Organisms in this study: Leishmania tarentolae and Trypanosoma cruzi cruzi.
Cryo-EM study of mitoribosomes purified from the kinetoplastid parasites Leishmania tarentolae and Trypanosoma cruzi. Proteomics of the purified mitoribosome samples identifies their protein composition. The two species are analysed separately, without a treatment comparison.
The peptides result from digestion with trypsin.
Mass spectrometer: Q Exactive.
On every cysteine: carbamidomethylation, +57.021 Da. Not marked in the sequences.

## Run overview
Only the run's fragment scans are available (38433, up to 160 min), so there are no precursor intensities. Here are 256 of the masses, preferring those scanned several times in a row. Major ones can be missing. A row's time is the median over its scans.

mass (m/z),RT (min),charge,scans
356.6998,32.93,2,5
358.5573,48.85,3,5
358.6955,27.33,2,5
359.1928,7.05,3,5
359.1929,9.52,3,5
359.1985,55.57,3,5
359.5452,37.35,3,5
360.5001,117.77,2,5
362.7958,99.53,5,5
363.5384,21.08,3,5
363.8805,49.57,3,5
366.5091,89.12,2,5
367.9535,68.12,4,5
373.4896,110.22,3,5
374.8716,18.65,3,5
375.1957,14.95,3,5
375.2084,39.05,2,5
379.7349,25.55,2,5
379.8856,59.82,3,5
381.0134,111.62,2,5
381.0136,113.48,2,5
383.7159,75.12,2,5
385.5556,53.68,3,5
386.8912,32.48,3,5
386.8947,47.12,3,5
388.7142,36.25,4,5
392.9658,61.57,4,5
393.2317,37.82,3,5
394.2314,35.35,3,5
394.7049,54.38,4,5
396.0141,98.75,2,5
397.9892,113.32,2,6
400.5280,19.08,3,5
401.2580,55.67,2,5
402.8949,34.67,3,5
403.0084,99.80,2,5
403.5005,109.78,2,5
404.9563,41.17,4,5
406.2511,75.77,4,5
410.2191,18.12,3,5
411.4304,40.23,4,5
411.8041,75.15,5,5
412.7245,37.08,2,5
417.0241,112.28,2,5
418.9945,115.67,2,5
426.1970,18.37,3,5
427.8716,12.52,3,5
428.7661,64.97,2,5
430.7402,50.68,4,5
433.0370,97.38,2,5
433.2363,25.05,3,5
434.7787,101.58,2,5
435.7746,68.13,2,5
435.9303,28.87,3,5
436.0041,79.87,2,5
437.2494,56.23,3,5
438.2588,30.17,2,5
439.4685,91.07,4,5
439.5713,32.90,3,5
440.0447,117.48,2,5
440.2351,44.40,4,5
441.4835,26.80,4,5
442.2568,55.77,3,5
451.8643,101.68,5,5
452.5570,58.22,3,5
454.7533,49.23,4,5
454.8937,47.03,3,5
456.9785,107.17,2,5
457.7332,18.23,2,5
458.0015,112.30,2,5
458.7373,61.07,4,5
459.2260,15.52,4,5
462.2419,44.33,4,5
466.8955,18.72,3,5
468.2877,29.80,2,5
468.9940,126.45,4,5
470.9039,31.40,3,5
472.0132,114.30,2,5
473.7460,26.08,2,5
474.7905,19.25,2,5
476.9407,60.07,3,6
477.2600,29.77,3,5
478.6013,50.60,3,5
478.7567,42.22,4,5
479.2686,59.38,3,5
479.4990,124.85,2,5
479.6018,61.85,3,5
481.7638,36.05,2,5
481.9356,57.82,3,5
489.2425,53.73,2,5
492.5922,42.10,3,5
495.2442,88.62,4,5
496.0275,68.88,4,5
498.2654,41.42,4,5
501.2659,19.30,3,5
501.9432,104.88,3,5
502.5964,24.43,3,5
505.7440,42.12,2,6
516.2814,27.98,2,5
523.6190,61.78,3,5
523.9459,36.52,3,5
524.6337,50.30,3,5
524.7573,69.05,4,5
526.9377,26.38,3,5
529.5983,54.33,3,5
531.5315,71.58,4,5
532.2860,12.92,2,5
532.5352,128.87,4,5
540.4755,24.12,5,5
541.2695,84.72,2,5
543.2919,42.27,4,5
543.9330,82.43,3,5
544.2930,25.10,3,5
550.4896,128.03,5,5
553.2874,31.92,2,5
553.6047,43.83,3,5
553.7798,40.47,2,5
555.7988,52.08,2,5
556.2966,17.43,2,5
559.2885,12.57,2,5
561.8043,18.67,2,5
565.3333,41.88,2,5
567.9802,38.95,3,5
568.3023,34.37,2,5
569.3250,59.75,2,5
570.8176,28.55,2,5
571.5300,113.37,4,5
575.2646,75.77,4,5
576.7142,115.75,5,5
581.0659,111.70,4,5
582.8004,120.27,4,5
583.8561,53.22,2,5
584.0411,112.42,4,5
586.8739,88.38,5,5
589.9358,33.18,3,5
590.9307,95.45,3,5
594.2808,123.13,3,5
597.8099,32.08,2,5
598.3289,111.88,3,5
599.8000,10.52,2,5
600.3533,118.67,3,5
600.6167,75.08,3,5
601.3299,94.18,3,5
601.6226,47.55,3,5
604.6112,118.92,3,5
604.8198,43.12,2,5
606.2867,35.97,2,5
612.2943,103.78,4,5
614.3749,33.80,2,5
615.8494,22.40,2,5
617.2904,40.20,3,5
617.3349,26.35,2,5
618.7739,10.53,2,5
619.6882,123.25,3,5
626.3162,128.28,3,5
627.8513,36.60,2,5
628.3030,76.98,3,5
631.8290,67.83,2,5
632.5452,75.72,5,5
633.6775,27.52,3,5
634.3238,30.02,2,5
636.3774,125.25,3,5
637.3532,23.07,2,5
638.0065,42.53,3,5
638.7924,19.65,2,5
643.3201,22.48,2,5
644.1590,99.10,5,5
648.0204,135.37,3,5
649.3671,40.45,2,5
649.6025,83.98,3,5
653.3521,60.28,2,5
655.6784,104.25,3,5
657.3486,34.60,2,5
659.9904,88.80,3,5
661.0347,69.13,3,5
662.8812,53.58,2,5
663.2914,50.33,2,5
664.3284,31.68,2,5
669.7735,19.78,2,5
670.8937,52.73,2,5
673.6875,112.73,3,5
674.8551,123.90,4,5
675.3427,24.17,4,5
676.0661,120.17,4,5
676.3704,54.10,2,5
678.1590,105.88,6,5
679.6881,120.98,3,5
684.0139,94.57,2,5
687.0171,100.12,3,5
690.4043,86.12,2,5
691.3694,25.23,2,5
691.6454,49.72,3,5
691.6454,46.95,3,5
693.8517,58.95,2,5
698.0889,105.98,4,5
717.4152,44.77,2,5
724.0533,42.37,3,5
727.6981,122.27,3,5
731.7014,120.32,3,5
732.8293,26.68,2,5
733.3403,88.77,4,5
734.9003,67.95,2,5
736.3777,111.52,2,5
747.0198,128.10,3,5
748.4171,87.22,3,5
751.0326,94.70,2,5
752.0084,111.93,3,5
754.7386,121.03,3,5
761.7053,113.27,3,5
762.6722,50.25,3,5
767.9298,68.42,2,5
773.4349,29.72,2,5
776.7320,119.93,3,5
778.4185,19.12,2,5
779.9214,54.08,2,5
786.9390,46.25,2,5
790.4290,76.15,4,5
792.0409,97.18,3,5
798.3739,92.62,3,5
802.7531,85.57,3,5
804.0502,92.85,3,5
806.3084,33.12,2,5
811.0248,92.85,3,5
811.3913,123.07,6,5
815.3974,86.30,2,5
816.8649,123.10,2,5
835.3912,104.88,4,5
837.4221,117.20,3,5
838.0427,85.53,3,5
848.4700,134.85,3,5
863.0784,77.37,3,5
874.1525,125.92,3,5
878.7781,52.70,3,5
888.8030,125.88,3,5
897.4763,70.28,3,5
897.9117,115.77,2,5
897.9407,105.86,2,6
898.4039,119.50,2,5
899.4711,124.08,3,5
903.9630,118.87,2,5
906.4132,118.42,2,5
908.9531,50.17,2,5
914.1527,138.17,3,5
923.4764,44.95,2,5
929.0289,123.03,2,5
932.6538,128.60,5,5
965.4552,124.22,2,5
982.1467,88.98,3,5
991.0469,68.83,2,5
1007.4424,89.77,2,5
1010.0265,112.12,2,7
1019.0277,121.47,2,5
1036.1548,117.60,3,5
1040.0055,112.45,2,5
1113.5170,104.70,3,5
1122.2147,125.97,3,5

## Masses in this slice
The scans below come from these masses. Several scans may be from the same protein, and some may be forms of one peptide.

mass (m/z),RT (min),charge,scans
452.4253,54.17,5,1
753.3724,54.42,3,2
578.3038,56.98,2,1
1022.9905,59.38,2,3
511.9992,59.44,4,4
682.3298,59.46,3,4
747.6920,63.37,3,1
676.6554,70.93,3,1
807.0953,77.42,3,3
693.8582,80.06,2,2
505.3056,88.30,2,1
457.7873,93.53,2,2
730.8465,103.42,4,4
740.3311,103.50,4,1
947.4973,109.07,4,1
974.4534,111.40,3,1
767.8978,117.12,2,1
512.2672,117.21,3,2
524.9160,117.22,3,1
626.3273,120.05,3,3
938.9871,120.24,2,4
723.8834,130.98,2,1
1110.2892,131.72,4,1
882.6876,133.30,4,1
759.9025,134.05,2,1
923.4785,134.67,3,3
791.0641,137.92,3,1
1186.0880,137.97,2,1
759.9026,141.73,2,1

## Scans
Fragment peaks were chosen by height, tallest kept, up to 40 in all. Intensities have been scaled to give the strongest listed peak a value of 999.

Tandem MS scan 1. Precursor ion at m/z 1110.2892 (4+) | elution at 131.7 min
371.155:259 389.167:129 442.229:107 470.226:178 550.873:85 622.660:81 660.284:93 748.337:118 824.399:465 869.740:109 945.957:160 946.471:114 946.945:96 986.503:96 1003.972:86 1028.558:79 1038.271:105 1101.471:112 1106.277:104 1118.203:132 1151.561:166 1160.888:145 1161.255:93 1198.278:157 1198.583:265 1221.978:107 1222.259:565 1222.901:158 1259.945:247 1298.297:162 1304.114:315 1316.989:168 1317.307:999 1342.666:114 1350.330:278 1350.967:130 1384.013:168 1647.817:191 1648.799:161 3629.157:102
Matched peaks:
y14	1647.817
y14^2	824.399
y16^2 +KD	945.957
y22^2	1304.114
y22^3	869.740
y34^3	1316.989
b4	389.167
b7 +VGD	660.284
b21^2	1151.561
b4-H2O	371.155
b5-H2O	470.226
b13-H2O	1342.666
Putative IDs:
1) TGETVGDIALQQFRNAQPFDIEDKDPQGMQRPSPEVYMK via the M+2 peak (55%)
2) anything else (45%)
Protein: Putative Mitochondrial ribosomal protein S18 (C3747_57g66, A0A2V2WV26, Trypanosoma cruzi), if the peptide is right

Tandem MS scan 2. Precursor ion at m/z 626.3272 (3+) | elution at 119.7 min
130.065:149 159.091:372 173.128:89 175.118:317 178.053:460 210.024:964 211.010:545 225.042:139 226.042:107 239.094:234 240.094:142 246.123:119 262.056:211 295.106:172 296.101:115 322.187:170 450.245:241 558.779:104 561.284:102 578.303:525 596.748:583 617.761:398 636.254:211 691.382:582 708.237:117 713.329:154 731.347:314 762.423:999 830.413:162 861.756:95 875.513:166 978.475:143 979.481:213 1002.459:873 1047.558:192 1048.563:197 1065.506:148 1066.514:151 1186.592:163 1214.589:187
Matched peaks:
y1 +R	175.118
y2 +F	322.187
y3 +Q	450.245
y4 +Q	578.303
y5 +L	691.382
y6 +A	762.423
y7 +I	875.513
y9 +GD	1047.558
b6	731.347
b7 +V	830.413
b9 +GD	1002.459
b11 +IA	1186.592
b6-H2O	713.329
imm W	159.091
y9+i	1048.563
Putative IDs:
1) WRTGETVGDIALQQFR (99%)
Protein: Putative Mitochondrial ribosomal protein S18 (C3747_57g66, A0A2V2WV26, Trypanosoma cruzi)

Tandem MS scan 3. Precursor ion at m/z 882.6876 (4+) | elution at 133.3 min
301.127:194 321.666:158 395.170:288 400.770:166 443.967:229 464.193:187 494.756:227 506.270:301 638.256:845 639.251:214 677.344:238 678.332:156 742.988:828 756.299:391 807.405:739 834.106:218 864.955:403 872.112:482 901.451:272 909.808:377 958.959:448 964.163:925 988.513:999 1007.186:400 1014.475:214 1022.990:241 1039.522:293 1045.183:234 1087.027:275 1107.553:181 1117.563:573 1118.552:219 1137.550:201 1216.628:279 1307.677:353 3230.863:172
Matched peaks:
y4	506.270
y8	988.513
y8^2	494.756
y9 +E	1117.563
y10 +V	1216.628
y11^2 +H	677.344
y13^2 +PY	807.405
y15^2 +ST	901.451
y16^2 +D	958.959
y17^2 +Q	1022.990
y18^2 +K	1087.027
y19^2 +T	1137.550
y21^3 +LL	834.106
y22^2 +N	1307.677
y22^3	872.112
y23^3 +I	909.808
y24^3 +Y	964.163
y25^3 +E	1007.186
y26^3 +N	1045.183
b3 +(pyro)-QPW	395.170
b5 +NE	638.256
b28^3	1118.552
y17-NH3^2	1014.475
internal WN	301.127
Putative IDs:
1) (pyro)-QPWNEYINLLTKQDSTPYHVEPQEKPAYR (99%)
Protein: Putative Mitochondrial ribosomal protein S18 (C3747_57g66, A0A2V2WV26, Trypanosoma cruzi)

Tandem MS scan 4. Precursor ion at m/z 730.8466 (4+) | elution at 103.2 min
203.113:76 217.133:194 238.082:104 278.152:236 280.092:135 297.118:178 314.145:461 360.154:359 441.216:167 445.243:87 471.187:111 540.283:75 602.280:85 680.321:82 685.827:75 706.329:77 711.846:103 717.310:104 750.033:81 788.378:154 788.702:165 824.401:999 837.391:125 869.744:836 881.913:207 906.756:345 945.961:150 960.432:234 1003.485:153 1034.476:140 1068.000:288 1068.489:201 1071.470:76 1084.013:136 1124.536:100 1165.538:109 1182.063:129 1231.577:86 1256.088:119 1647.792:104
Matched peaks:
y2 +MK	278.152
y3 +Y	441.216
y4 +V	540.283
y12^2	711.846
y14 +PQ	1647.792
y14^2	824.401
y15^2 +D	881.913
y16^2 +K	945.961
y17^2 +D	1003.485
y18^2 +E	1068.000
y19^2 +I	1124.536
y19^3	750.033
y20^2 +D	1182.063
y20^3	788.378
y21^3 +F	837.391
y22^3 +P	869.744
b3 +NAQ	314.145
b18^2	1034.476
b3-NH3	297.118
b22-H2O^2	1231.577
internal PFD	360.154
internal PFDIE	602.280
internal PFDIED	717.310
Putative IDs:
1) NAQPFDIEDKDPQGMQRPSPEVYMK (99%)
Protein: Putative Mitochondrial ribosomal protein S18 (C3747_57g66, A0A2V2WV26, Trypanosoma cruzi)

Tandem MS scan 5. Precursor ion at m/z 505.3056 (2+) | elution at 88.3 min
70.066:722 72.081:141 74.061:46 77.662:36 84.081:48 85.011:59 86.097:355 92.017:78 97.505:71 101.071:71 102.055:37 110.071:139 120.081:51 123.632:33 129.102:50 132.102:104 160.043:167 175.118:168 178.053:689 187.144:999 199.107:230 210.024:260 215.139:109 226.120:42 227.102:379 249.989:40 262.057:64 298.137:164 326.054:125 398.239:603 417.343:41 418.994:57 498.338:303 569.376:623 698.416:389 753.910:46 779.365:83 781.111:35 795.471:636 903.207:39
Matched peaks:
y1 +R	175.118
y4 +PLI	498.338
y5 +A	569.376
y6 +E	698.416
y7 +P	795.471
y7^2	398.239
b2 +TL	215.139
a1	74.061
a2	187.144
internal PE-CO	199.107
internal PE	227.102
internal PEA	298.137
imm P	70.066
imm L/I	86.097
imm E	102.055
Putative IDs:
1) TLPEAPLIR (99%)
Protein: Uncharacterized protein (ECC02_007868, A0A7J6XXK5, Trypanosoma cruzi)

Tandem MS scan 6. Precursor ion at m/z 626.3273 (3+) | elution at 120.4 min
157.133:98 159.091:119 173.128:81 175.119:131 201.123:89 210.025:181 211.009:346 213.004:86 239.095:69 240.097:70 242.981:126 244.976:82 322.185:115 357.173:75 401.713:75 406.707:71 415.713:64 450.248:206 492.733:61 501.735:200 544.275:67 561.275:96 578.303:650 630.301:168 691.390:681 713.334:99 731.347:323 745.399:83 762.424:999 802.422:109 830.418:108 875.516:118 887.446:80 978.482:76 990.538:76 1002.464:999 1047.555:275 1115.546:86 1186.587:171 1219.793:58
The same precursor as scan 2. Shared peaks include scan 2's y1, y2, y3, y4, y5, y6, y7 and y9.
Matched peaks:
y1 +R	175.119
y2 +F	322.185
y3 +Q	450.248
y4 +Q	578.303
y5 +L	691.390
y6 +A	762.424
y7 +I	875.516
y8 +D	990.538
y9 +G	1047.555
b5	630.301
b6 +T	731.347
b7 +V	830.418
b7^2	415.713
b8 +G	887.446
b9 +D	1002.464
b9^2	501.735
b10 +I	1115.546
b11 +A	1186.587
y4-NH3	561.275
y6-NH3	745.399
b6-H2O	713.334
b6-H2O^2	357.173
b7-H2O^2	406.707
b9-H2O^2	492.733
a7	802.422
internal TV-CO	173.128
internal TV	201.123
imm W	159.091
Putative IDs:
1) WRTGETVGDIALQQFR (99%)
Protein: Putative Mitochondrial ribosomal protein S18 (C3747_57g66, A0A2V2WV26, Trypanosoma cruzi)

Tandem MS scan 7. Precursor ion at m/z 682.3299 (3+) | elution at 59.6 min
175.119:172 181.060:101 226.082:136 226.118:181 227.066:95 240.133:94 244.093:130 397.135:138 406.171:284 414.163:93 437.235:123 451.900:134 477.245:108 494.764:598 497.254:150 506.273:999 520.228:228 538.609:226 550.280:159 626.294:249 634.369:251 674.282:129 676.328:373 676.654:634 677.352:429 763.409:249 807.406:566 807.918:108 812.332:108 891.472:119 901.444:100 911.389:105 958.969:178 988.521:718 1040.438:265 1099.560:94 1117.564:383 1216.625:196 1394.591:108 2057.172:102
Compared with scan 3, this peptide measures about 1482.75 Da lighter. The peaks in common include scan 3's y8, y8^2, y9, y10, y11^2, y13^2, y15^2 and y16^2.
Matched peaks:
y1 +R	175.119
y4 +PAY	506.273
y5 +K	634.369
y6 +E	763.409
y7 +Q	891.472
y8 +P	988.521
y8^2	494.764
y9 +E	1117.564
y10 +V	1216.625
y11^2 +H	677.352
y13^2 +PY	807.406
y15^2 +ST	901.444
y16^2 +D	958.969
b2 +QD	244.093
y7-H2O^2	437.235
y9-H2O	1099.560
y9-H2O^2	550.280
b2-H2O	226.082
b2-NH3	227.066
b4-H2O	414.163
b6-H2O	674.282
b7-H2O^2	406.171
b8-NH3	911.389
b9-NH3	1040.438
b9-H2O^2	520.228
b12-NH3	1394.591
parent-H2O^3	676.328
parent-NH3^3	676.654
internal PQ	226.118
internal PYHV	497.254
internal PYHVE	626.294
Putative IDs:
1) QDSTPYHVEPQEKPAYR (99%)
Protein: Putative Mitochondrial ribosomal protein S18 (C3747_57g66, A0A2V2WV26, Trypanosoma cruzi)

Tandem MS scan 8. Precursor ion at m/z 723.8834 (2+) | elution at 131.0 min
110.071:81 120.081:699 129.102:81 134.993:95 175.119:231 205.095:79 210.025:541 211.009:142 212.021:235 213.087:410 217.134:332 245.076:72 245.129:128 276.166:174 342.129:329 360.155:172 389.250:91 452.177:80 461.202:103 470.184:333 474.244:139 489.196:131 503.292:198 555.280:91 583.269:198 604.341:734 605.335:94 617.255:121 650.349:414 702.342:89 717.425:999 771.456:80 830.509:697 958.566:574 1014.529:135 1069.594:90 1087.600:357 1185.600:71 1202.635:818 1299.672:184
Matched peaks:
y1 +R	175.119
y2 +T	276.166
y3 +L	389.250
y4 +N	503.292
y5 +T	604.341
y6 +L	717.425
y7 +L	830.509
y8 +Q	958.566
y9 +E	1087.600
y10 +D	1202.635
y11^2 +P	650.349
b2 +FP	245.129
b3 +D	360.155
b4 +E	489.196
b5 +Q	617.255
y9-H2O	1069.594
y10-NH3	1185.600
a2	217.134
a4	461.202
internal PD	213.087
internal DE	245.076
internal PDE	342.129
internal PDEQ	470.184
internal PDEQL	583.269
imm F	120.081
Putative IDs:
1) FPDEQLLTNLTR (99%)
Protein: Putative Mitochondrial ribosomal protein S18 (C3747_57g66, A0A2V2WV26, Trypanosoma cruzi)

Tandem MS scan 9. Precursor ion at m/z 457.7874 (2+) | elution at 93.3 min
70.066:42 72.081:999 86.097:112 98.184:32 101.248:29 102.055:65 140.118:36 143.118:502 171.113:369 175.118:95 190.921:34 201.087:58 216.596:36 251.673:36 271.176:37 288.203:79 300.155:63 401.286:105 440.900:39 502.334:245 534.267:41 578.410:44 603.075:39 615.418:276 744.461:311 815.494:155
Matched peaks:
y1 +R	175.118
y2 +L	288.203
y3 +L	401.286
y4 +T	502.334
y4^2	251.673
y5 +L	615.418
y6 +E	744.461
y7 +A	815.494
b2 +VA	171.113
b3 +E	300.155
y2-NH3	271.176
a2	143.118
internal AE	201.087
imm V	72.081
imm L/I	86.097
imm E	102.055
Putative IDs:
1) VAELTLLR (99%)
Protein: Uncharacterized protein (ECC02_007868, A0A7J6XXK5, Trypanosoma cruzi)

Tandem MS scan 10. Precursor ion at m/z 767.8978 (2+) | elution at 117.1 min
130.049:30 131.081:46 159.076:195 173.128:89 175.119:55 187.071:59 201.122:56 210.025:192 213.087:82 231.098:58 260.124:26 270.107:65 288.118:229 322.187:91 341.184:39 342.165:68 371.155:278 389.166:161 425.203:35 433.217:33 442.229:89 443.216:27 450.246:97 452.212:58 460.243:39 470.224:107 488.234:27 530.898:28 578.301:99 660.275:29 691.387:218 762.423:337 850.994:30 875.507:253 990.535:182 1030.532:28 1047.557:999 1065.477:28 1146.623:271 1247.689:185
Compared with scan 2, this peptide measures about 342.18 Da lighter. Recurring here: that scan's y1, y2, y3, y4, y5, y6, y7 and y9. Shifted by that mass: that scan's b6 to 389.166 (b4 here), b7 to 488.234 (b5 here).
Matched peaks:
y1 +R	175.119
y2 +F	322.187
y3 +Q	450.246
y4 +Q	578.301
y5 +L	691.387
y6 +A	762.423
y7 +I	875.507
y8 +D	990.535
y9 +G	1047.557
y10 +V	1146.623
b2 +TG	159.076
b3 +E	288.118
b4 +T	389.166
b5 +V	488.234
y3-NH3	433.217
y9-NH3	1030.532
b3-H2O	270.107
b4-H2O	371.155
b5-H2O	470.224
a2	131.081
a3	260.124
internal TV-CO	173.128
internal GE	187.071
internal TV	201.122
internal ET-H2O	213.087
internal ET	231.098
Putative IDs:
1) TGETVGDIALQQFR (99%)
Protein: Putative Mitochondrial ribosomal protein S18 (C3747_57g66, A0A2V2WV26, Trypanosoma cruzi)

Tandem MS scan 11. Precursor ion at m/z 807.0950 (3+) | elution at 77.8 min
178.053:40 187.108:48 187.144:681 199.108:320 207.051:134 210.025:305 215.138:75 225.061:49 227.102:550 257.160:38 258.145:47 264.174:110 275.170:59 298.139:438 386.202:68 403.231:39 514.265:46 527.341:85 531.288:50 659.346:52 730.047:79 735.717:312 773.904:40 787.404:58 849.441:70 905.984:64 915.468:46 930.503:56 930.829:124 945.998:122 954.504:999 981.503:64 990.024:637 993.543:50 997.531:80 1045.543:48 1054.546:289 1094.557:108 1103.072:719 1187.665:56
Matched peaks:
y2 +QK	275.170
y3 +Q	403.231
y4 +Q	531.288
y5 +Q	659.346
y6 +Q	787.404
y7 +Q	915.468
y13^2	849.441
y14^2 +L	905.984
y15^2 +P	954.504
y16^2 +A	990.024
y17^2 +E	1054.546
y18^2 +P	1103.072
y18^3	735.717
b2 +TL	215.138
y2-H2O	257.160
y2-NH3	258.145
y3-NH3	386.202
y4-NH3	514.265
y15-NH3^2	945.998
y16-NH3^2	981.503
y17-H2O^2	1045.543
y18-NH3^2	1094.557
a2	187.144
internal PE-CO	199.108
internal PE	227.102
internal PEA	298.139
Putative IDs:
1) TLPEAPLIREQQQQQQQQQK (99%)
Protein: Uncharacterized protein (ECC02_007868, A0A7J6XXK5, Trypanosoma cruzi)

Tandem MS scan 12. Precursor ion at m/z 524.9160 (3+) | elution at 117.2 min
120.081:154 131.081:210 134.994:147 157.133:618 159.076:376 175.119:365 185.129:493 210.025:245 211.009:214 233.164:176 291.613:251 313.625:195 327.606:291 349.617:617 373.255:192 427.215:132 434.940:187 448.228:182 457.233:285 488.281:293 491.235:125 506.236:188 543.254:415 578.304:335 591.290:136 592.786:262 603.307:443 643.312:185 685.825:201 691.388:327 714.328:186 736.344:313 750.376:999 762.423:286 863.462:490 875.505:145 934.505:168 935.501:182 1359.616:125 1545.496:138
Relative to scan 10, this peptide measures about 37.95 Da heavier. The peaks in common include that scan's b2, y1, y4, y5, y6 and y7.
Matched peaks:
y1 +R	175.119
y4 +QQF	578.304
y5 +L	691.388
y6 +A	762.423
y7 +I	875.505
y9^2 +GD(ca)	543.254
y10^2 +V	592.786
y11^2 +T	643.312
y13^2 +GE	736.344
y13^3	491.235
b2 +TG	159.076
y8-NH3^2	506.236
a2	131.081
imm F	120.081
Putative IDs:
1) TGETVGDIALQQFR, carrying a calcium ion in place of two protons (+37.947 Da) at an undetermined site (90%)
Protein: Putative Mitochondrial ribosomal protein S18 (C3747_57g66, A0A2V2WV26, Trypanosoma cruzi)

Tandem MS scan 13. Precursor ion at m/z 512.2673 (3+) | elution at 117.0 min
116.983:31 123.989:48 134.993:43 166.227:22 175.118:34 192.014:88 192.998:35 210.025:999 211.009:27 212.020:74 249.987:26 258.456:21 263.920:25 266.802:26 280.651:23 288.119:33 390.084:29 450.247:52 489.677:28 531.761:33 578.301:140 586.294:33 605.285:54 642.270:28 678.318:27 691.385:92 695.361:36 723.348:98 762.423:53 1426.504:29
Same neutral mass as scan 10, at another charge and at about the same time. Shared peaks include that scan's b3, y1, y3, y4, y5 and y6.
Matched peaks:
y1 +R	175.118
y3 +QF	450.247
y4 +Q	578.301
y5 +L	691.385
y6 +A	762.423
b3 +TGE	288.119
b7-H2O	642.270
Putative IDs:
1) TGETVGDIALQQFR (90%)
Protein: Putative Mitochondrial ribosomal protein S18 (C3747_57g66, A0A2V2WV26, Trypanosoma cruzi)

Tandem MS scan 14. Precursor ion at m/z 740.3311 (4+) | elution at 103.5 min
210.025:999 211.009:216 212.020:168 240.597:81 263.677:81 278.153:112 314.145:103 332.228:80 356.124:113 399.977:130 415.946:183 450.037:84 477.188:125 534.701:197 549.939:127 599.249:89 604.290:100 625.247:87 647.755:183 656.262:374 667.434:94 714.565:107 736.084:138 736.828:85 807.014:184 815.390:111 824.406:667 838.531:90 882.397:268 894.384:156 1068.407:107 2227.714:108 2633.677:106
Matched peaks:
y2 +MK	278.153
y14^2	824.406
y14^3	549.939
y22^3	882.397
b3 +NAQ	314.145
b9	1068.407
b11^2 +KD	656.262
b21^3	807.014
b23^3 +VY	894.384
y14-H2O^2	815.390
b11-NH3^2	647.755
parent-NH3^4	736.084
Putative IDs:
1) NAQPFDIEDKDPQGMQRPSPEVYMK + a calcium ion in place of two protons (+37.947 Da) (site open) (40%)
2) anything else (60%)
Protein: Putative Mitochondrial ribosomal protein S18 (C3747_57g66, A0A2V2WV26, Trypanosoma cruzi), if the peptide is right

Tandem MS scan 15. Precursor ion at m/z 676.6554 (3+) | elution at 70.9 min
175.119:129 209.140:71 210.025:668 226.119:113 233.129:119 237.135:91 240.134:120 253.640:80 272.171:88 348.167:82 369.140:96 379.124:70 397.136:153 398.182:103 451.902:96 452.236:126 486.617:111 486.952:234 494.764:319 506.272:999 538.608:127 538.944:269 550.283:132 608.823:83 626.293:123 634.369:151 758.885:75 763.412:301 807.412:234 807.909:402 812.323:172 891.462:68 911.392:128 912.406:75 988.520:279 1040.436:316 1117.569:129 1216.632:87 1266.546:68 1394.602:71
Compared with scan 7, the neutral mass is about 17.02 Da lighter. Recurring here: scan 7's y5, y6, y7, y8, y8^2, y9, y10 and y13^2.
Matched peaks:
y1 +R	175.119
y4 +PAY	506.272
y4^2	253.640
y5 +K	634.369
y6 +E	763.412
y7 +Q	891.462
y8 +P	988.520
y8^2	494.764
y9 +E	1117.569
y10 +V	1216.632
y10^2	608.823
y12^2 +YH	758.885
y13^2 +P	807.412
b7	812.323
b8 +V	911.392
b9 +E	1040.436
b12 +PQE	1394.602
y9-H2O^2	550.283
b4-H2O	397.136
internal HV-CO	209.140
internal PQ	226.119
internal HV	237.135
internal PYH	398.182
internal PYHVE	626.293
y13^2+i	807.909
Putative IDs:
1) (pyro)-QDSTPYHVEPQEKPAYR (99%)
Protein: Putative Mitochondrial ribosomal protein S18 (C3747_57g66, A0A2V2WV26, Trypanosoma cruzi)

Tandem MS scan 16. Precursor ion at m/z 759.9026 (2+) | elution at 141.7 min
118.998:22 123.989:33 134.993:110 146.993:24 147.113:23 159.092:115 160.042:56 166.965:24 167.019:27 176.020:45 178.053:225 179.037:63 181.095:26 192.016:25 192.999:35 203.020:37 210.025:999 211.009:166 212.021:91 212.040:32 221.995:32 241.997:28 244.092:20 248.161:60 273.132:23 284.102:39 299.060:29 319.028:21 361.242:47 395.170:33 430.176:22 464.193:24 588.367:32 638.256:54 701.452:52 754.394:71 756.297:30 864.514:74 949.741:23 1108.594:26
Matched peaks:
y1 +K	147.113
y2 +T	248.161
y3 +L	361.242
y5 +NL	588.367
y6 +I	701.452
y7 +Y	864.514
b3-NH3	395.170
b5-NH3	638.256
imm W	159.092
Putative IDs:
1) QPWNEYINLLTK (99%)
Protein: Putative Mitochondrial ribosomal protein S18 (C3747_57g66, A0A2V2WV26, Trypanosoma cruzi)

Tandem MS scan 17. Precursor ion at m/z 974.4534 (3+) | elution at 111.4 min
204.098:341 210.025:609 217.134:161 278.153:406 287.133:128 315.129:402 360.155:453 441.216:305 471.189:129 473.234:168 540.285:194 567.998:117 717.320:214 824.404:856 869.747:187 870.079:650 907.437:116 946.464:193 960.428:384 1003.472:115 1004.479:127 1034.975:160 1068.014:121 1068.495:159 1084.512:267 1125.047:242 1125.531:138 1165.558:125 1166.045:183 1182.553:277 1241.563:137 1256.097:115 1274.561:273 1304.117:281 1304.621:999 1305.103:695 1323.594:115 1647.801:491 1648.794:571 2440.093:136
Matched peaks: no assignments
Putative IDs: unidentified

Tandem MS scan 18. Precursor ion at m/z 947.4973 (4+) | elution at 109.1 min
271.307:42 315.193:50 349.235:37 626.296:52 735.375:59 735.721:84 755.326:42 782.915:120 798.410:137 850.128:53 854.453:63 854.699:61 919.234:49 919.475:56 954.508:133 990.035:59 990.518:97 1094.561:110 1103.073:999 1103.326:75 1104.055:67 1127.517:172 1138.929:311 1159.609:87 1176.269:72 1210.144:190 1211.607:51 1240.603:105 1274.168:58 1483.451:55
Relative to scan 11, the neutral mass is about 1367.70 Da heavier. Shared peaks include scan 11's y15^2, y16^2, y18^2 and y18^3.
Matched peaks:
y15^2	954.508
y16^2 +A	990.035
y18^2 +PE	1103.073
y18^3	735.721
y19^2 +L	1159.609
y20^2 +T	1210.144
y21^2 +K	1274.168
y28^3	1138.929
y28^4	854.453
b9	1127.517
b10 +I	1240.603
b12^2 +KT	735.375
y18-NH3^2	1094.561
b13-H2O^2	782.915
internal PHYEV	626.296
y28^4+i	854.699
Putative IDs:
1) LMQPHYEVEIKTLPEAPLIREQQQQQQQQQK (90%)
Protein: Uncharacterized protein (ECC02_007868, A0A7J6XXK5, Trypanosoma cruzi)

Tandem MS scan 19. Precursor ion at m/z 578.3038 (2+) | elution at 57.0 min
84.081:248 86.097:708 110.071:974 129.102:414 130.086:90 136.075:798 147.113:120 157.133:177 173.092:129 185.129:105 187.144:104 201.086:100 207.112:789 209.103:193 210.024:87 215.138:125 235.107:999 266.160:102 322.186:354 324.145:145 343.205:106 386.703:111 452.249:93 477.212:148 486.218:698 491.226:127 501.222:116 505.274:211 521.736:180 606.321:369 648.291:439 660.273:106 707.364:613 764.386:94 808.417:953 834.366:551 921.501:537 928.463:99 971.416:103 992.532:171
Matched peaks:
y5	505.274
y6 +T	606.321
y7 +T	707.364
y8 +T	808.417
y9 +L	921.501
y10 +A	992.532
b2 +YA	235.107
y9-H2O^2	452.249
a2	207.112
internal AL-CO	157.133
internal AT	173.092
internal AL	185.129
internal LT-CO	187.144
internal LT	215.138
imm L/I	86.097
imm Y	136.075
Putative IDs:
1) YALTTTTGATR (99%)
Protein: Uncharacterized protein (ECC02_007868, A0A7J6XXK5, Trypanosoma cruzi)

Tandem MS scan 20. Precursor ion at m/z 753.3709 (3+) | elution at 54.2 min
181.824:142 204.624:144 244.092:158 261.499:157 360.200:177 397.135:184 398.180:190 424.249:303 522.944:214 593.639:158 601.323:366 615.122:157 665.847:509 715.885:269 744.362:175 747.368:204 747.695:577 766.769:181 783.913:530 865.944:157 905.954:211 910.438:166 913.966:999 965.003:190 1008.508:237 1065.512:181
Compared with scan 7, the neutral mass is about 213.12 Da heavier. Shared peaks include that scan's b2. Moved by the same mass, divided by the ion's charge: scan 7's y8^2 to 601.323 (y10^2 here), y11^2 to 783.913 (y13^2 here), y13^2 to 913.966 (y15^2 here), y16^2 to 1065.512 (y18^2 here).
Matched peaks:
y6^2	360.200
y7^2 +K	424.249
y10^2 +PQE	601.323
y11^2 +E	665.847
y13^2 +HV	783.913
y15^2 +PY	913.966
y18^2 +DST	1065.512
b2 +QD	244.092
parent-H2O^3	747.368
parent-NH3^3	747.695
internal PYH	398.180
Putative IDs:
1) QDSTPYHVEPQEKPAYRGR (90%)
Protein: Putative Mitochondrial ribosomal protein S18 (C3747_57g66, A0A2V2WV26, Trypanosoma cruzi)

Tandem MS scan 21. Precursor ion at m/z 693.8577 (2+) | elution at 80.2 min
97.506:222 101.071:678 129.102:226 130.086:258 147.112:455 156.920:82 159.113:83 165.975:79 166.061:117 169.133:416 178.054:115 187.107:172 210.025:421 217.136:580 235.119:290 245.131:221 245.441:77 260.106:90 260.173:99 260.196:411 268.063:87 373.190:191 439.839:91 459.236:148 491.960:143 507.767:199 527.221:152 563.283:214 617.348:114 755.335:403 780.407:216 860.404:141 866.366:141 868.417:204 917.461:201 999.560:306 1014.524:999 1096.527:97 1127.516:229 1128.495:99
Matched peaks:
y1 +K	147.112
y2 +I	260.196
y5 +EVE	617.348
y6 +Y	780.407
y7 +H	917.461
y7^2	459.236
y8 +P	1014.524
y8^2	507.767
b2 +LM	245.131
b3 +Q	373.190
b9	1127.516
y1-H2O	129.102
y1-NH3	130.086
y9-NH3^2	563.283
a2	217.136
internal PH	235.119
internal MQ	260.106
internal PHYE	527.221
internal PHYEVE	755.335
imm Q	101.071
Putative IDs:
1) LMQPHYEVEIK (99%)
Protein: Uncharacterized protein (ECC02_007868, A0A7J6XXK5, Trypanosoma cruzi)

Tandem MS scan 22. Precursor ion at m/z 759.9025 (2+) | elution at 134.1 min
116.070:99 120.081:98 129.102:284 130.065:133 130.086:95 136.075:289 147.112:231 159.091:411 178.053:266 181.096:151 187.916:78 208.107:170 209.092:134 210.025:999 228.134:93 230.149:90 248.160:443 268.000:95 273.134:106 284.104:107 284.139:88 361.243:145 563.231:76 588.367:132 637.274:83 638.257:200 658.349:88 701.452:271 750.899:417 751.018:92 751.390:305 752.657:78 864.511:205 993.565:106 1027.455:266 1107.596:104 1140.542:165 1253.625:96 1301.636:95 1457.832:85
The same precursor as scan 16, but 8 min earlier. Shared peaks include that scan's y1, y2, y3, y5, y6 and y7.
Matched peaks:
y1 +K	147.112
y2 +T	248.160
y3 +L	361.243
y5 +NL	588.367
y6 +I	701.452
y7 +Y	864.511
y8 +E	993.565
y9 +N	1107.596
y1-H2O	129.102
y1-NH3	130.086
y2-H2O	230.149
b2-H2O	208.107
b2-NH3	209.092
b5-H2O	637.274
b5-NH3	638.257
b8-H2O	1027.455
b9-H2O	1140.542
b10-H2O	1253.625
parent-H2O^2	750.899
parent-NH3^2	751.390
internal IN	228.134
internal PW	284.139
imm Y	136.075
imm W	159.091
Putative IDs:
1) QPWNEYINLLTK (99%)
Protein: Putative Mitochondrial ribosomal protein S18 (C3747_57g66, A0A2V2WV26, Trypanosoma cruzi)

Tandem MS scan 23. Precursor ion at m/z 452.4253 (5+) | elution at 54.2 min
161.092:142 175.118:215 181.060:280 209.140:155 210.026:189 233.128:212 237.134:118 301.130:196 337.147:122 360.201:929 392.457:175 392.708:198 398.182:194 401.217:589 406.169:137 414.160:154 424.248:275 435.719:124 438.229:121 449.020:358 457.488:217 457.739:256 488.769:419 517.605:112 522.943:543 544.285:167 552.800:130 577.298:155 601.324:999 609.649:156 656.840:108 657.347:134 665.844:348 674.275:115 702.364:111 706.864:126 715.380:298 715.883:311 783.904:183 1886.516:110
Same neutral mass as scan 20, in a different charge state and at about the same time. Shared peaks include that scan's y6^2, y7^2, y10^2, y11^2 and y13^2.
Matched peaks:
y1 +R	175.118
y6^2	360.201
y7^2 +K	424.248
y8^2 +E	488.769
y9^2 +Q	552.800
y10^2 +P	601.324
y10^3	401.217
y11^2 +E	665.844
y12^2 +V	715.380
y13^2 +H	783.904
y13^3	522.943
y14^3 +Y	577.298
y15^3 +P	609.649
y6-NH3	702.364
y9-NH3^2	544.285
y11-H2O^2	656.840
y12-NH3^2	706.864
b4-H2O	414.160
b6-H2O	674.275
b7-H2O^2	406.169
parent-NH3^5	449.020
internal HV-CO	209.140
internal HV	237.134
internal YH	301.130
internal PYH	398.182
y11-H2O^2+i	657.347
y12^2+i	715.883
Putative IDs:
1) QDSTPYHVEPQEKPAYRGR (99%)
Protein: Putative Mitochondrial ribosomal protein S18 (C3747_57g66, A0A2V2WV26, Trypanosoma cruzi)

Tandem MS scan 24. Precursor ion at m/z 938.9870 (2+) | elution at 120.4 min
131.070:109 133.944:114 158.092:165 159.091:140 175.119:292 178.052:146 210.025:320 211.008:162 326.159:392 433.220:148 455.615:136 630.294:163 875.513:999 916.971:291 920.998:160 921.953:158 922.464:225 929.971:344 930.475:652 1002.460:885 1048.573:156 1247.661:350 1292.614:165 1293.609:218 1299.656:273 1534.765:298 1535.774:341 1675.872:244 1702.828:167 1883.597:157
The same neutral mass as scan 2, at another charge. Recurring here: that scan's b9, y1 and y7.
Matched peaks:
y1 +R	175.119
y7	875.513
y11	1247.661
y14 +TGE	1534.765
b5	630.294
b9	1002.460
b12 +IAL	1299.656
b15 +QQF	1702.828
y1-NH3	158.092
y3-NH3	433.220
b2-NH3	326.159
parent-H2O^2	929.971
parent-NH3^2	930.475
imm W	159.091
y14+i	1535.774
Putative IDs:
1) WRTGETVGDIALQQFR (90%)
Protein: Putative Mitochondrial ribosomal protein S18 (C3747_57g66, A0A2V2WV26, Trypanosoma cruzi)

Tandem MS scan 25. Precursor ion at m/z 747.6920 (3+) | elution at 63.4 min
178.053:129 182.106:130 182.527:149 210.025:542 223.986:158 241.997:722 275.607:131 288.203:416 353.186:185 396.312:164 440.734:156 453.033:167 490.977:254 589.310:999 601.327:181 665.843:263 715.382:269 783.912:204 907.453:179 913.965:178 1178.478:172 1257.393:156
Relative to scan 23, this peptide measures about 17.04 Da lighter. The peaks in common include that scan's y10^2, y11^2, y12^2 and y13^2.
Matched peaks:
y10^2	601.327
y11^2 +E	665.843
y12^2 +V	715.382
y13^2 +H	783.912
y15^2 +PY	913.965
Putative IDs:
1) (pyro)-QDSTPYHVEPQEKPAYRGR (90%)
Protein: Putative Mitochondrial ribosomal protein S18 (C3747_57g66, A0A2V2WV26, Trypanosoma cruzi)

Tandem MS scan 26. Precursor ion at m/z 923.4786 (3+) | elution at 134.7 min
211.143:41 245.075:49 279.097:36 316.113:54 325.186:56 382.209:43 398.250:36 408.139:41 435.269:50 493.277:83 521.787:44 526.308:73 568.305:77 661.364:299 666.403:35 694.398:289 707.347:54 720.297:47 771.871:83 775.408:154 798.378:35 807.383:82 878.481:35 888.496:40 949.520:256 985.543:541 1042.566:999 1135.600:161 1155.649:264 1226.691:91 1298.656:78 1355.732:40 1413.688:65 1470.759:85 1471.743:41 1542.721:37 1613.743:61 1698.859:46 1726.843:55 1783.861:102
Matched peaks:
y3 +FLR	435.269
y5 +PE	661.364
y6 +N	775.408
y7 +L	888.496
y8 +P	985.543
y8^2	493.277
y9 +G	1042.566
y9^2	521.787
y10 +L	1155.649
y11 +A	1226.691
y12 +E	1355.732
y13 +D	1470.759
b4	398.250
b5 +Q	526.308
b7 +PA	694.398
b9 +PS	878.481
b10 +A	949.520
b11 +W	1135.600
b11^2	568.305
b12 +Y	1298.656
b13 +D	1413.688
b13^2	707.347
b14 +E	1542.721
b14^2	771.871
b15^2 +A	807.383
b16 +L	1726.843
b17 +G	1783.861
b15-H2O^2	798.378
a7	666.403
a16	1698.859
internal PL	211.143
internal DE	245.075
internal YD	279.097
internal DEA	316.113
internal PLN	325.186
internal GPLN	382.209
internal YDE	408.139
internal PSAWYD	720.297
Putative IDs:
1) AAVRQPAPSAWYDEALGPLNPEFLR (85%)
2) anything else (15%)

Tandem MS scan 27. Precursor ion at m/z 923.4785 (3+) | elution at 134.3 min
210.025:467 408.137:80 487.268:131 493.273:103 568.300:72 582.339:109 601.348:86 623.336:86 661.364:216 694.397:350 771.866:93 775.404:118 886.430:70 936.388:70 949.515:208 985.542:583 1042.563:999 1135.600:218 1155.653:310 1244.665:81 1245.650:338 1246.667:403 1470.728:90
Same precursor as scan 26 and at about the same time. Recurring here: scan 26's b11^2, b14^2, y5, y6, y8, y8^2, y9 and y10.
Matched peaks:
y5	661.364
y6 +N	775.404
y8 +PL	985.542
y8^2	493.273
y9 +G	1042.563
y10 +L	1155.653
b7	694.397
b10 +PSA	949.515
b11 +W	1135.600
b11^2	568.300
b14^2 +YDE	771.866
internal YDE	408.137
Putative IDs:
1) AAVRQPAPSAWYDEALGPLNPEFLR (80%)
2) VAARQPAPSAWYDEALGPLNPEFLR (10%)
Different peptides fit this precursor.

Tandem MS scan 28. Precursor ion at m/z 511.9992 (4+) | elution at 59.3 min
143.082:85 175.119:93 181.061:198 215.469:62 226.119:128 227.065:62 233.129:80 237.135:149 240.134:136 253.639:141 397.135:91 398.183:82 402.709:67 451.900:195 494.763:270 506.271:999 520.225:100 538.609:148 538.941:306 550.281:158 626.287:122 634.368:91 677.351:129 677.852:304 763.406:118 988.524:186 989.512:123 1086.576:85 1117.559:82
The same neutral mass as scan 7, in a different charge state and at about the same time. Recurring here: that scan's y1, y4, y5, y6, y8, y8^2, y9 and y11^2.
Matched peaks:
y1 +R	175.119
y4 +PAY	506.271
y4^2	253.639
y5 +K	634.368
y6 +E	763.406
y8 +PQ	988.524
y8^2	494.763
y9 +E	1117.559
y11^2 +HV	677.351
y11^3	451.900
y13^3 +PY	538.609
y9-H2O^2	550.281
b2-NH3	227.065
b9-H2O^2	520.225
internal PQ	226.119
internal HV	237.135
internal PYH	398.183
internal PYHVE	626.287
Putative IDs:
1) QDSTPYHVEPQEKPAYR (99%)
Protein: Putative Mitochondrial ribosomal protein S18 (C3747_57g66, A0A2V2WV26, Trypanosoma cruzi)

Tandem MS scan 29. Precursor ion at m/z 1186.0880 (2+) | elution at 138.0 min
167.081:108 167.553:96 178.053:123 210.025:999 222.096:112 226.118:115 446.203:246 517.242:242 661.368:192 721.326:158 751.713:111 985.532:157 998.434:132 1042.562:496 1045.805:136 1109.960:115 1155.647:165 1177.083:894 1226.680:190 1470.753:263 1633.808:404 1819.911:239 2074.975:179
Against scan 26, this peptide measures about 397.25 Da lighter. Shared peaks include scan 26's y5, y8, y9, y10, y11 and y13.
Matched peaks:
y5	661.368
y8 +PLN	985.532
y9 +G	1042.562
y10 +L	1155.647
y11 +A	1226.680
y13 +DE	1470.753
y14 +Y	1633.808
y15 +W	1819.911
b2 +QP	226.118
b7-NH3	721.326
b9-H2O	998.434
parent-H2O^2	1177.083
Putative IDs:
1) QPAPSAWYDEALGPLNPEFLR (90%)
Protein: Uncharacterized protein (ECC02_007868, A0A7J6XXK5, Trypanosoma cruzi)

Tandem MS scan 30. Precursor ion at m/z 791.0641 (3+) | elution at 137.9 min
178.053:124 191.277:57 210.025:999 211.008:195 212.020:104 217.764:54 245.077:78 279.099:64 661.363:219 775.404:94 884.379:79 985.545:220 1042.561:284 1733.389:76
Same neutral mass as scan 29, at another charge and at about the same time. Shared peaks include scan 29's y5, y8 and y9.
Matched peaks:
y5	661.363
y6 +N	775.404
y8 +PL	985.545
y9 +G	1042.561
b8-NH3	884.379
Putative IDs:
1) QPAPSAWYDEALGPLNPEFLR (60%)
2) anything else (40%)
Protein: Uncharacterized protein (ECC02_007868, A0A7J6XXK5, Trypanosoma cruzi), if the peptide is right

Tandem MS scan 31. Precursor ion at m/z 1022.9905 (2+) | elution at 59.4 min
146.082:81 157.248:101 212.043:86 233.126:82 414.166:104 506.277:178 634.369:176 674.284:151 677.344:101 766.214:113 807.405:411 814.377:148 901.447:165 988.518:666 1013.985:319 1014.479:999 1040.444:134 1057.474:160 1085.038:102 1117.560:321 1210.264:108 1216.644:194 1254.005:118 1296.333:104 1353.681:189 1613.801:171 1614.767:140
The same neutral mass as scan 28, in a different charge state and at about the same time. Recurring here: scan 28's y4, y5, y8, y9 and y11^2.
Matched peaks:
y4	506.277
y5 +K	634.369
y8 +PQE	988.518
y9 +E	1117.560
y10 +V	1216.644
y11 +H	1353.681
y11^2	677.344
y13 +PY	1613.801
y13^2	807.405
y15^2 +ST	901.447
b9	1057.474
b4-H2O	414.166
b6-H2O	674.284
b9-NH3	1040.444
parent-H2O^2	1013.985
parent-NH3^2	1014.479
Putative IDs:
1) QDSTPYHVEPQEKPAYR (99%)
Protein: Putative Mitochondrial ribosomal protein S18 (C3747_57g66, A0A2V2WV26, Trypanosoma cruzi)

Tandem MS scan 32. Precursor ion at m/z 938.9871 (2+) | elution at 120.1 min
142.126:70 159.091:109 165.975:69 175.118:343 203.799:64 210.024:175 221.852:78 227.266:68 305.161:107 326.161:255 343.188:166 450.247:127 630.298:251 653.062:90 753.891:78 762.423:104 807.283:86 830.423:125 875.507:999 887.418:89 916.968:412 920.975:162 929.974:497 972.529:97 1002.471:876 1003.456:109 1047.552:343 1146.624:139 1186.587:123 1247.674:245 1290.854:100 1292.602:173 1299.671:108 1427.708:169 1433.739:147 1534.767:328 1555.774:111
Same neutral mass as scan 2, in a different charge state and at about the same time. Recurring here: that scan's b7, b9, b11, y1, y3, y6, y7 and y9.
Matched peaks:
y1 +R	175.118
y3 +QF	450.247
y6 +ALQ	762.423
y7 +I	875.507
y9 +GD	1047.552
y10 +V	1146.624
y11 +T	1247.674
y13 +GE	1433.739
y14 +T	1534.767
b2 +WR	343.188
b5 +TGE	630.298
b7 +TV	830.423
b9 +GD	1002.471
b11 +IA	1186.587
b12 +L	1299.671
b13 +Q	1427.708
b14 +Q	1555.774
y2-NH3	305.161
y8-H2O	972.529
b2-NH3	326.161
parent-H2O^2	929.974
imm W	159.091
Putative IDs:
1) WRTGETVGDIALQQFR (99%)
Protein: Putative Mitochondrial ribosomal protein S18 (C3747_57g66, A0A2V2WV26, Trypanosoma cruzi)

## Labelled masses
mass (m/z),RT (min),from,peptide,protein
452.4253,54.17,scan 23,QDSTPYHVEPQEKPAYRGR,Putative Mitochondrial ribosomal protein S18 (A0A2V2WV26)
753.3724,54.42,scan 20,QDSTPYHVEPQEKPAYRGR,Putative Mitochondrial ribosomal protein S18 (A0A2V2WV26)
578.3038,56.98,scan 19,YALTTTTGATR,Uncharacterized protein (A0A7J6XXK5)
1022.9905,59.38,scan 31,QDSTPYHVEPQEKPAYR,Putative Mitochondrial ribosomal protein S18 (A0A2V2WV26)
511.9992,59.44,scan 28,QDSTPYHVEPQEKPAYR,Putative Mitochondrial ribosomal protein S18 (A0A2V2WV26)
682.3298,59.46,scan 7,QDSTPYHVEPQEKPAYR,Putative Mitochondrial ribosomal protein S18 (A0A2V2WV26)
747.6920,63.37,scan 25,(pyro)-QDSTPYHVEPQEKPAYRGR,Putative Mitochondrial ribosomal protein S18 (A0A2V2WV26)
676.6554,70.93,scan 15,(pyro)-QDSTPYHVEPQEKPAYR,Putative Mitochondrial ribosomal protein S18 (A0A2V2WV26)
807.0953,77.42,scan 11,TLPEAPLIREQQQQQQQQQK,Uncharacterized protein (A0A7J6XXK5)
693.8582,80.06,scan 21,LMQPHYEVEIK,Uncharacterized protein (A0A7J6XXK5)
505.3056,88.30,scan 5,TLPEAPLIR,Uncharacterized protein (A0A7J6XXK5)
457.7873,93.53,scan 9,VAELTLLR,Uncharacterized protein (A0A7J6XXK5)
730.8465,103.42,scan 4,NAQPFDIEDKDPQGMQRPSPEVYMK,Putative Mitochondrial ribosomal protein S18 (A0A2V2WV26)
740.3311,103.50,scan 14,NAQPFDIEDKDPQGMQRPSPEVYMK with a calcium ion in place of two protons (+37.947 Da) (unlocalised) (only a guess),"Putative Mitochondrial ribosomal protein S18 (A0A2V2WV26), if the peptide is right"
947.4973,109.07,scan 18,LMQPHYEVEIKTLPEAPLIREQQQQQQQQQK,Uncharacterized protein (A0A7J6XXK5)
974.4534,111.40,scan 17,unknown,-
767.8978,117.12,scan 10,TGETVGDIALQQFR,Putative Mitochondrial ribosomal protein S18 (A0A2V2WV26)
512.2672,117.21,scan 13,TGETVGDIALQQFR,Putative Mitochondrial ribosomal protein S18 (A0A2V2WV26)
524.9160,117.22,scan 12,"TGETVGDIALQQFR plus a calcium ion in place of two protons (+37.947 Da), site not determined",Putative Mitochondrial ribosomal protein S18 (A0A2V2WV26)
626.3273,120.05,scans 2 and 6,WRTGETVGDIALQQFR,Putative Mitochondrial ribosomal protein S18 (A0A2V2WV26)
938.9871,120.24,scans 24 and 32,WRTGETVGDIALQQFR,Putative Mitochondrial ribosomal protein S18 (A0A2V2WV26)
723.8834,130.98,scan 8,FPDEQLLTNLTR,Putative Mitochondrial ribosomal protein S18 (A0A2V2WV26)
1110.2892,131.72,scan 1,TGETVGDIALQQFRNAQPFDIEDKDPQGMQRPSPEVYMK via the M+2 peak (uncertain),"Putative Mitochondrial ribosomal protein S18 (A0A2V2WV26), if the peptide is right"
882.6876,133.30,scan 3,(pyro)-QPWNEYINLLTKQDSTPYHVEPQEKPAYR,Putative Mitochondrial ribosomal protein S18 (A0A2V2WV26)
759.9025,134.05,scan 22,QPWNEYINLLTK,Putative Mitochondrial ribosomal protein S18 (A0A2V2WV26)
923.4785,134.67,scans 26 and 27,AAVRQPAPSAWYDEALGPLNPEFLR,-
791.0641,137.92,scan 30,QPAPSAWYDEALGPLNPEFLR (uncertain),"Uncharacterized protein (A0A7J6XXK5), if the peptide is right"
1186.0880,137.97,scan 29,QPAPSAWYDEALGPLNPEFLR,Uncharacterized protein (A0A7J6XXK5)
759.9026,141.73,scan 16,QPWNEYINLLTK,Putative Mitochondrial ribosomal protein S18 (A0A2V2WV26)

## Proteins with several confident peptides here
- Scans 2, 3, 4, 6, 7, 8, 10, 12, 13, 15, 16, 20, 22, 23, 24, 25, 28, 31 and 32: 8 peptides of Putative Mitochondrial ribosomal protein S18 (C3747_57g66, A0A2V2WV26, Trypanosoma cruzi). These scans cover residues 21-51 and 71-123 of its 319 residues. Scans 1 and 14 may belong here too.
- Scans 5, 9, 11, 18, 19, 21 and 29: 7 peptides of Uncharacterized protein (ECC02_007868, A0A7J6XXK5, Trypanosoma cruzi). These scans cover residues 127-145 and 166-217 of its 226 residues. Scan 30 may belong here too.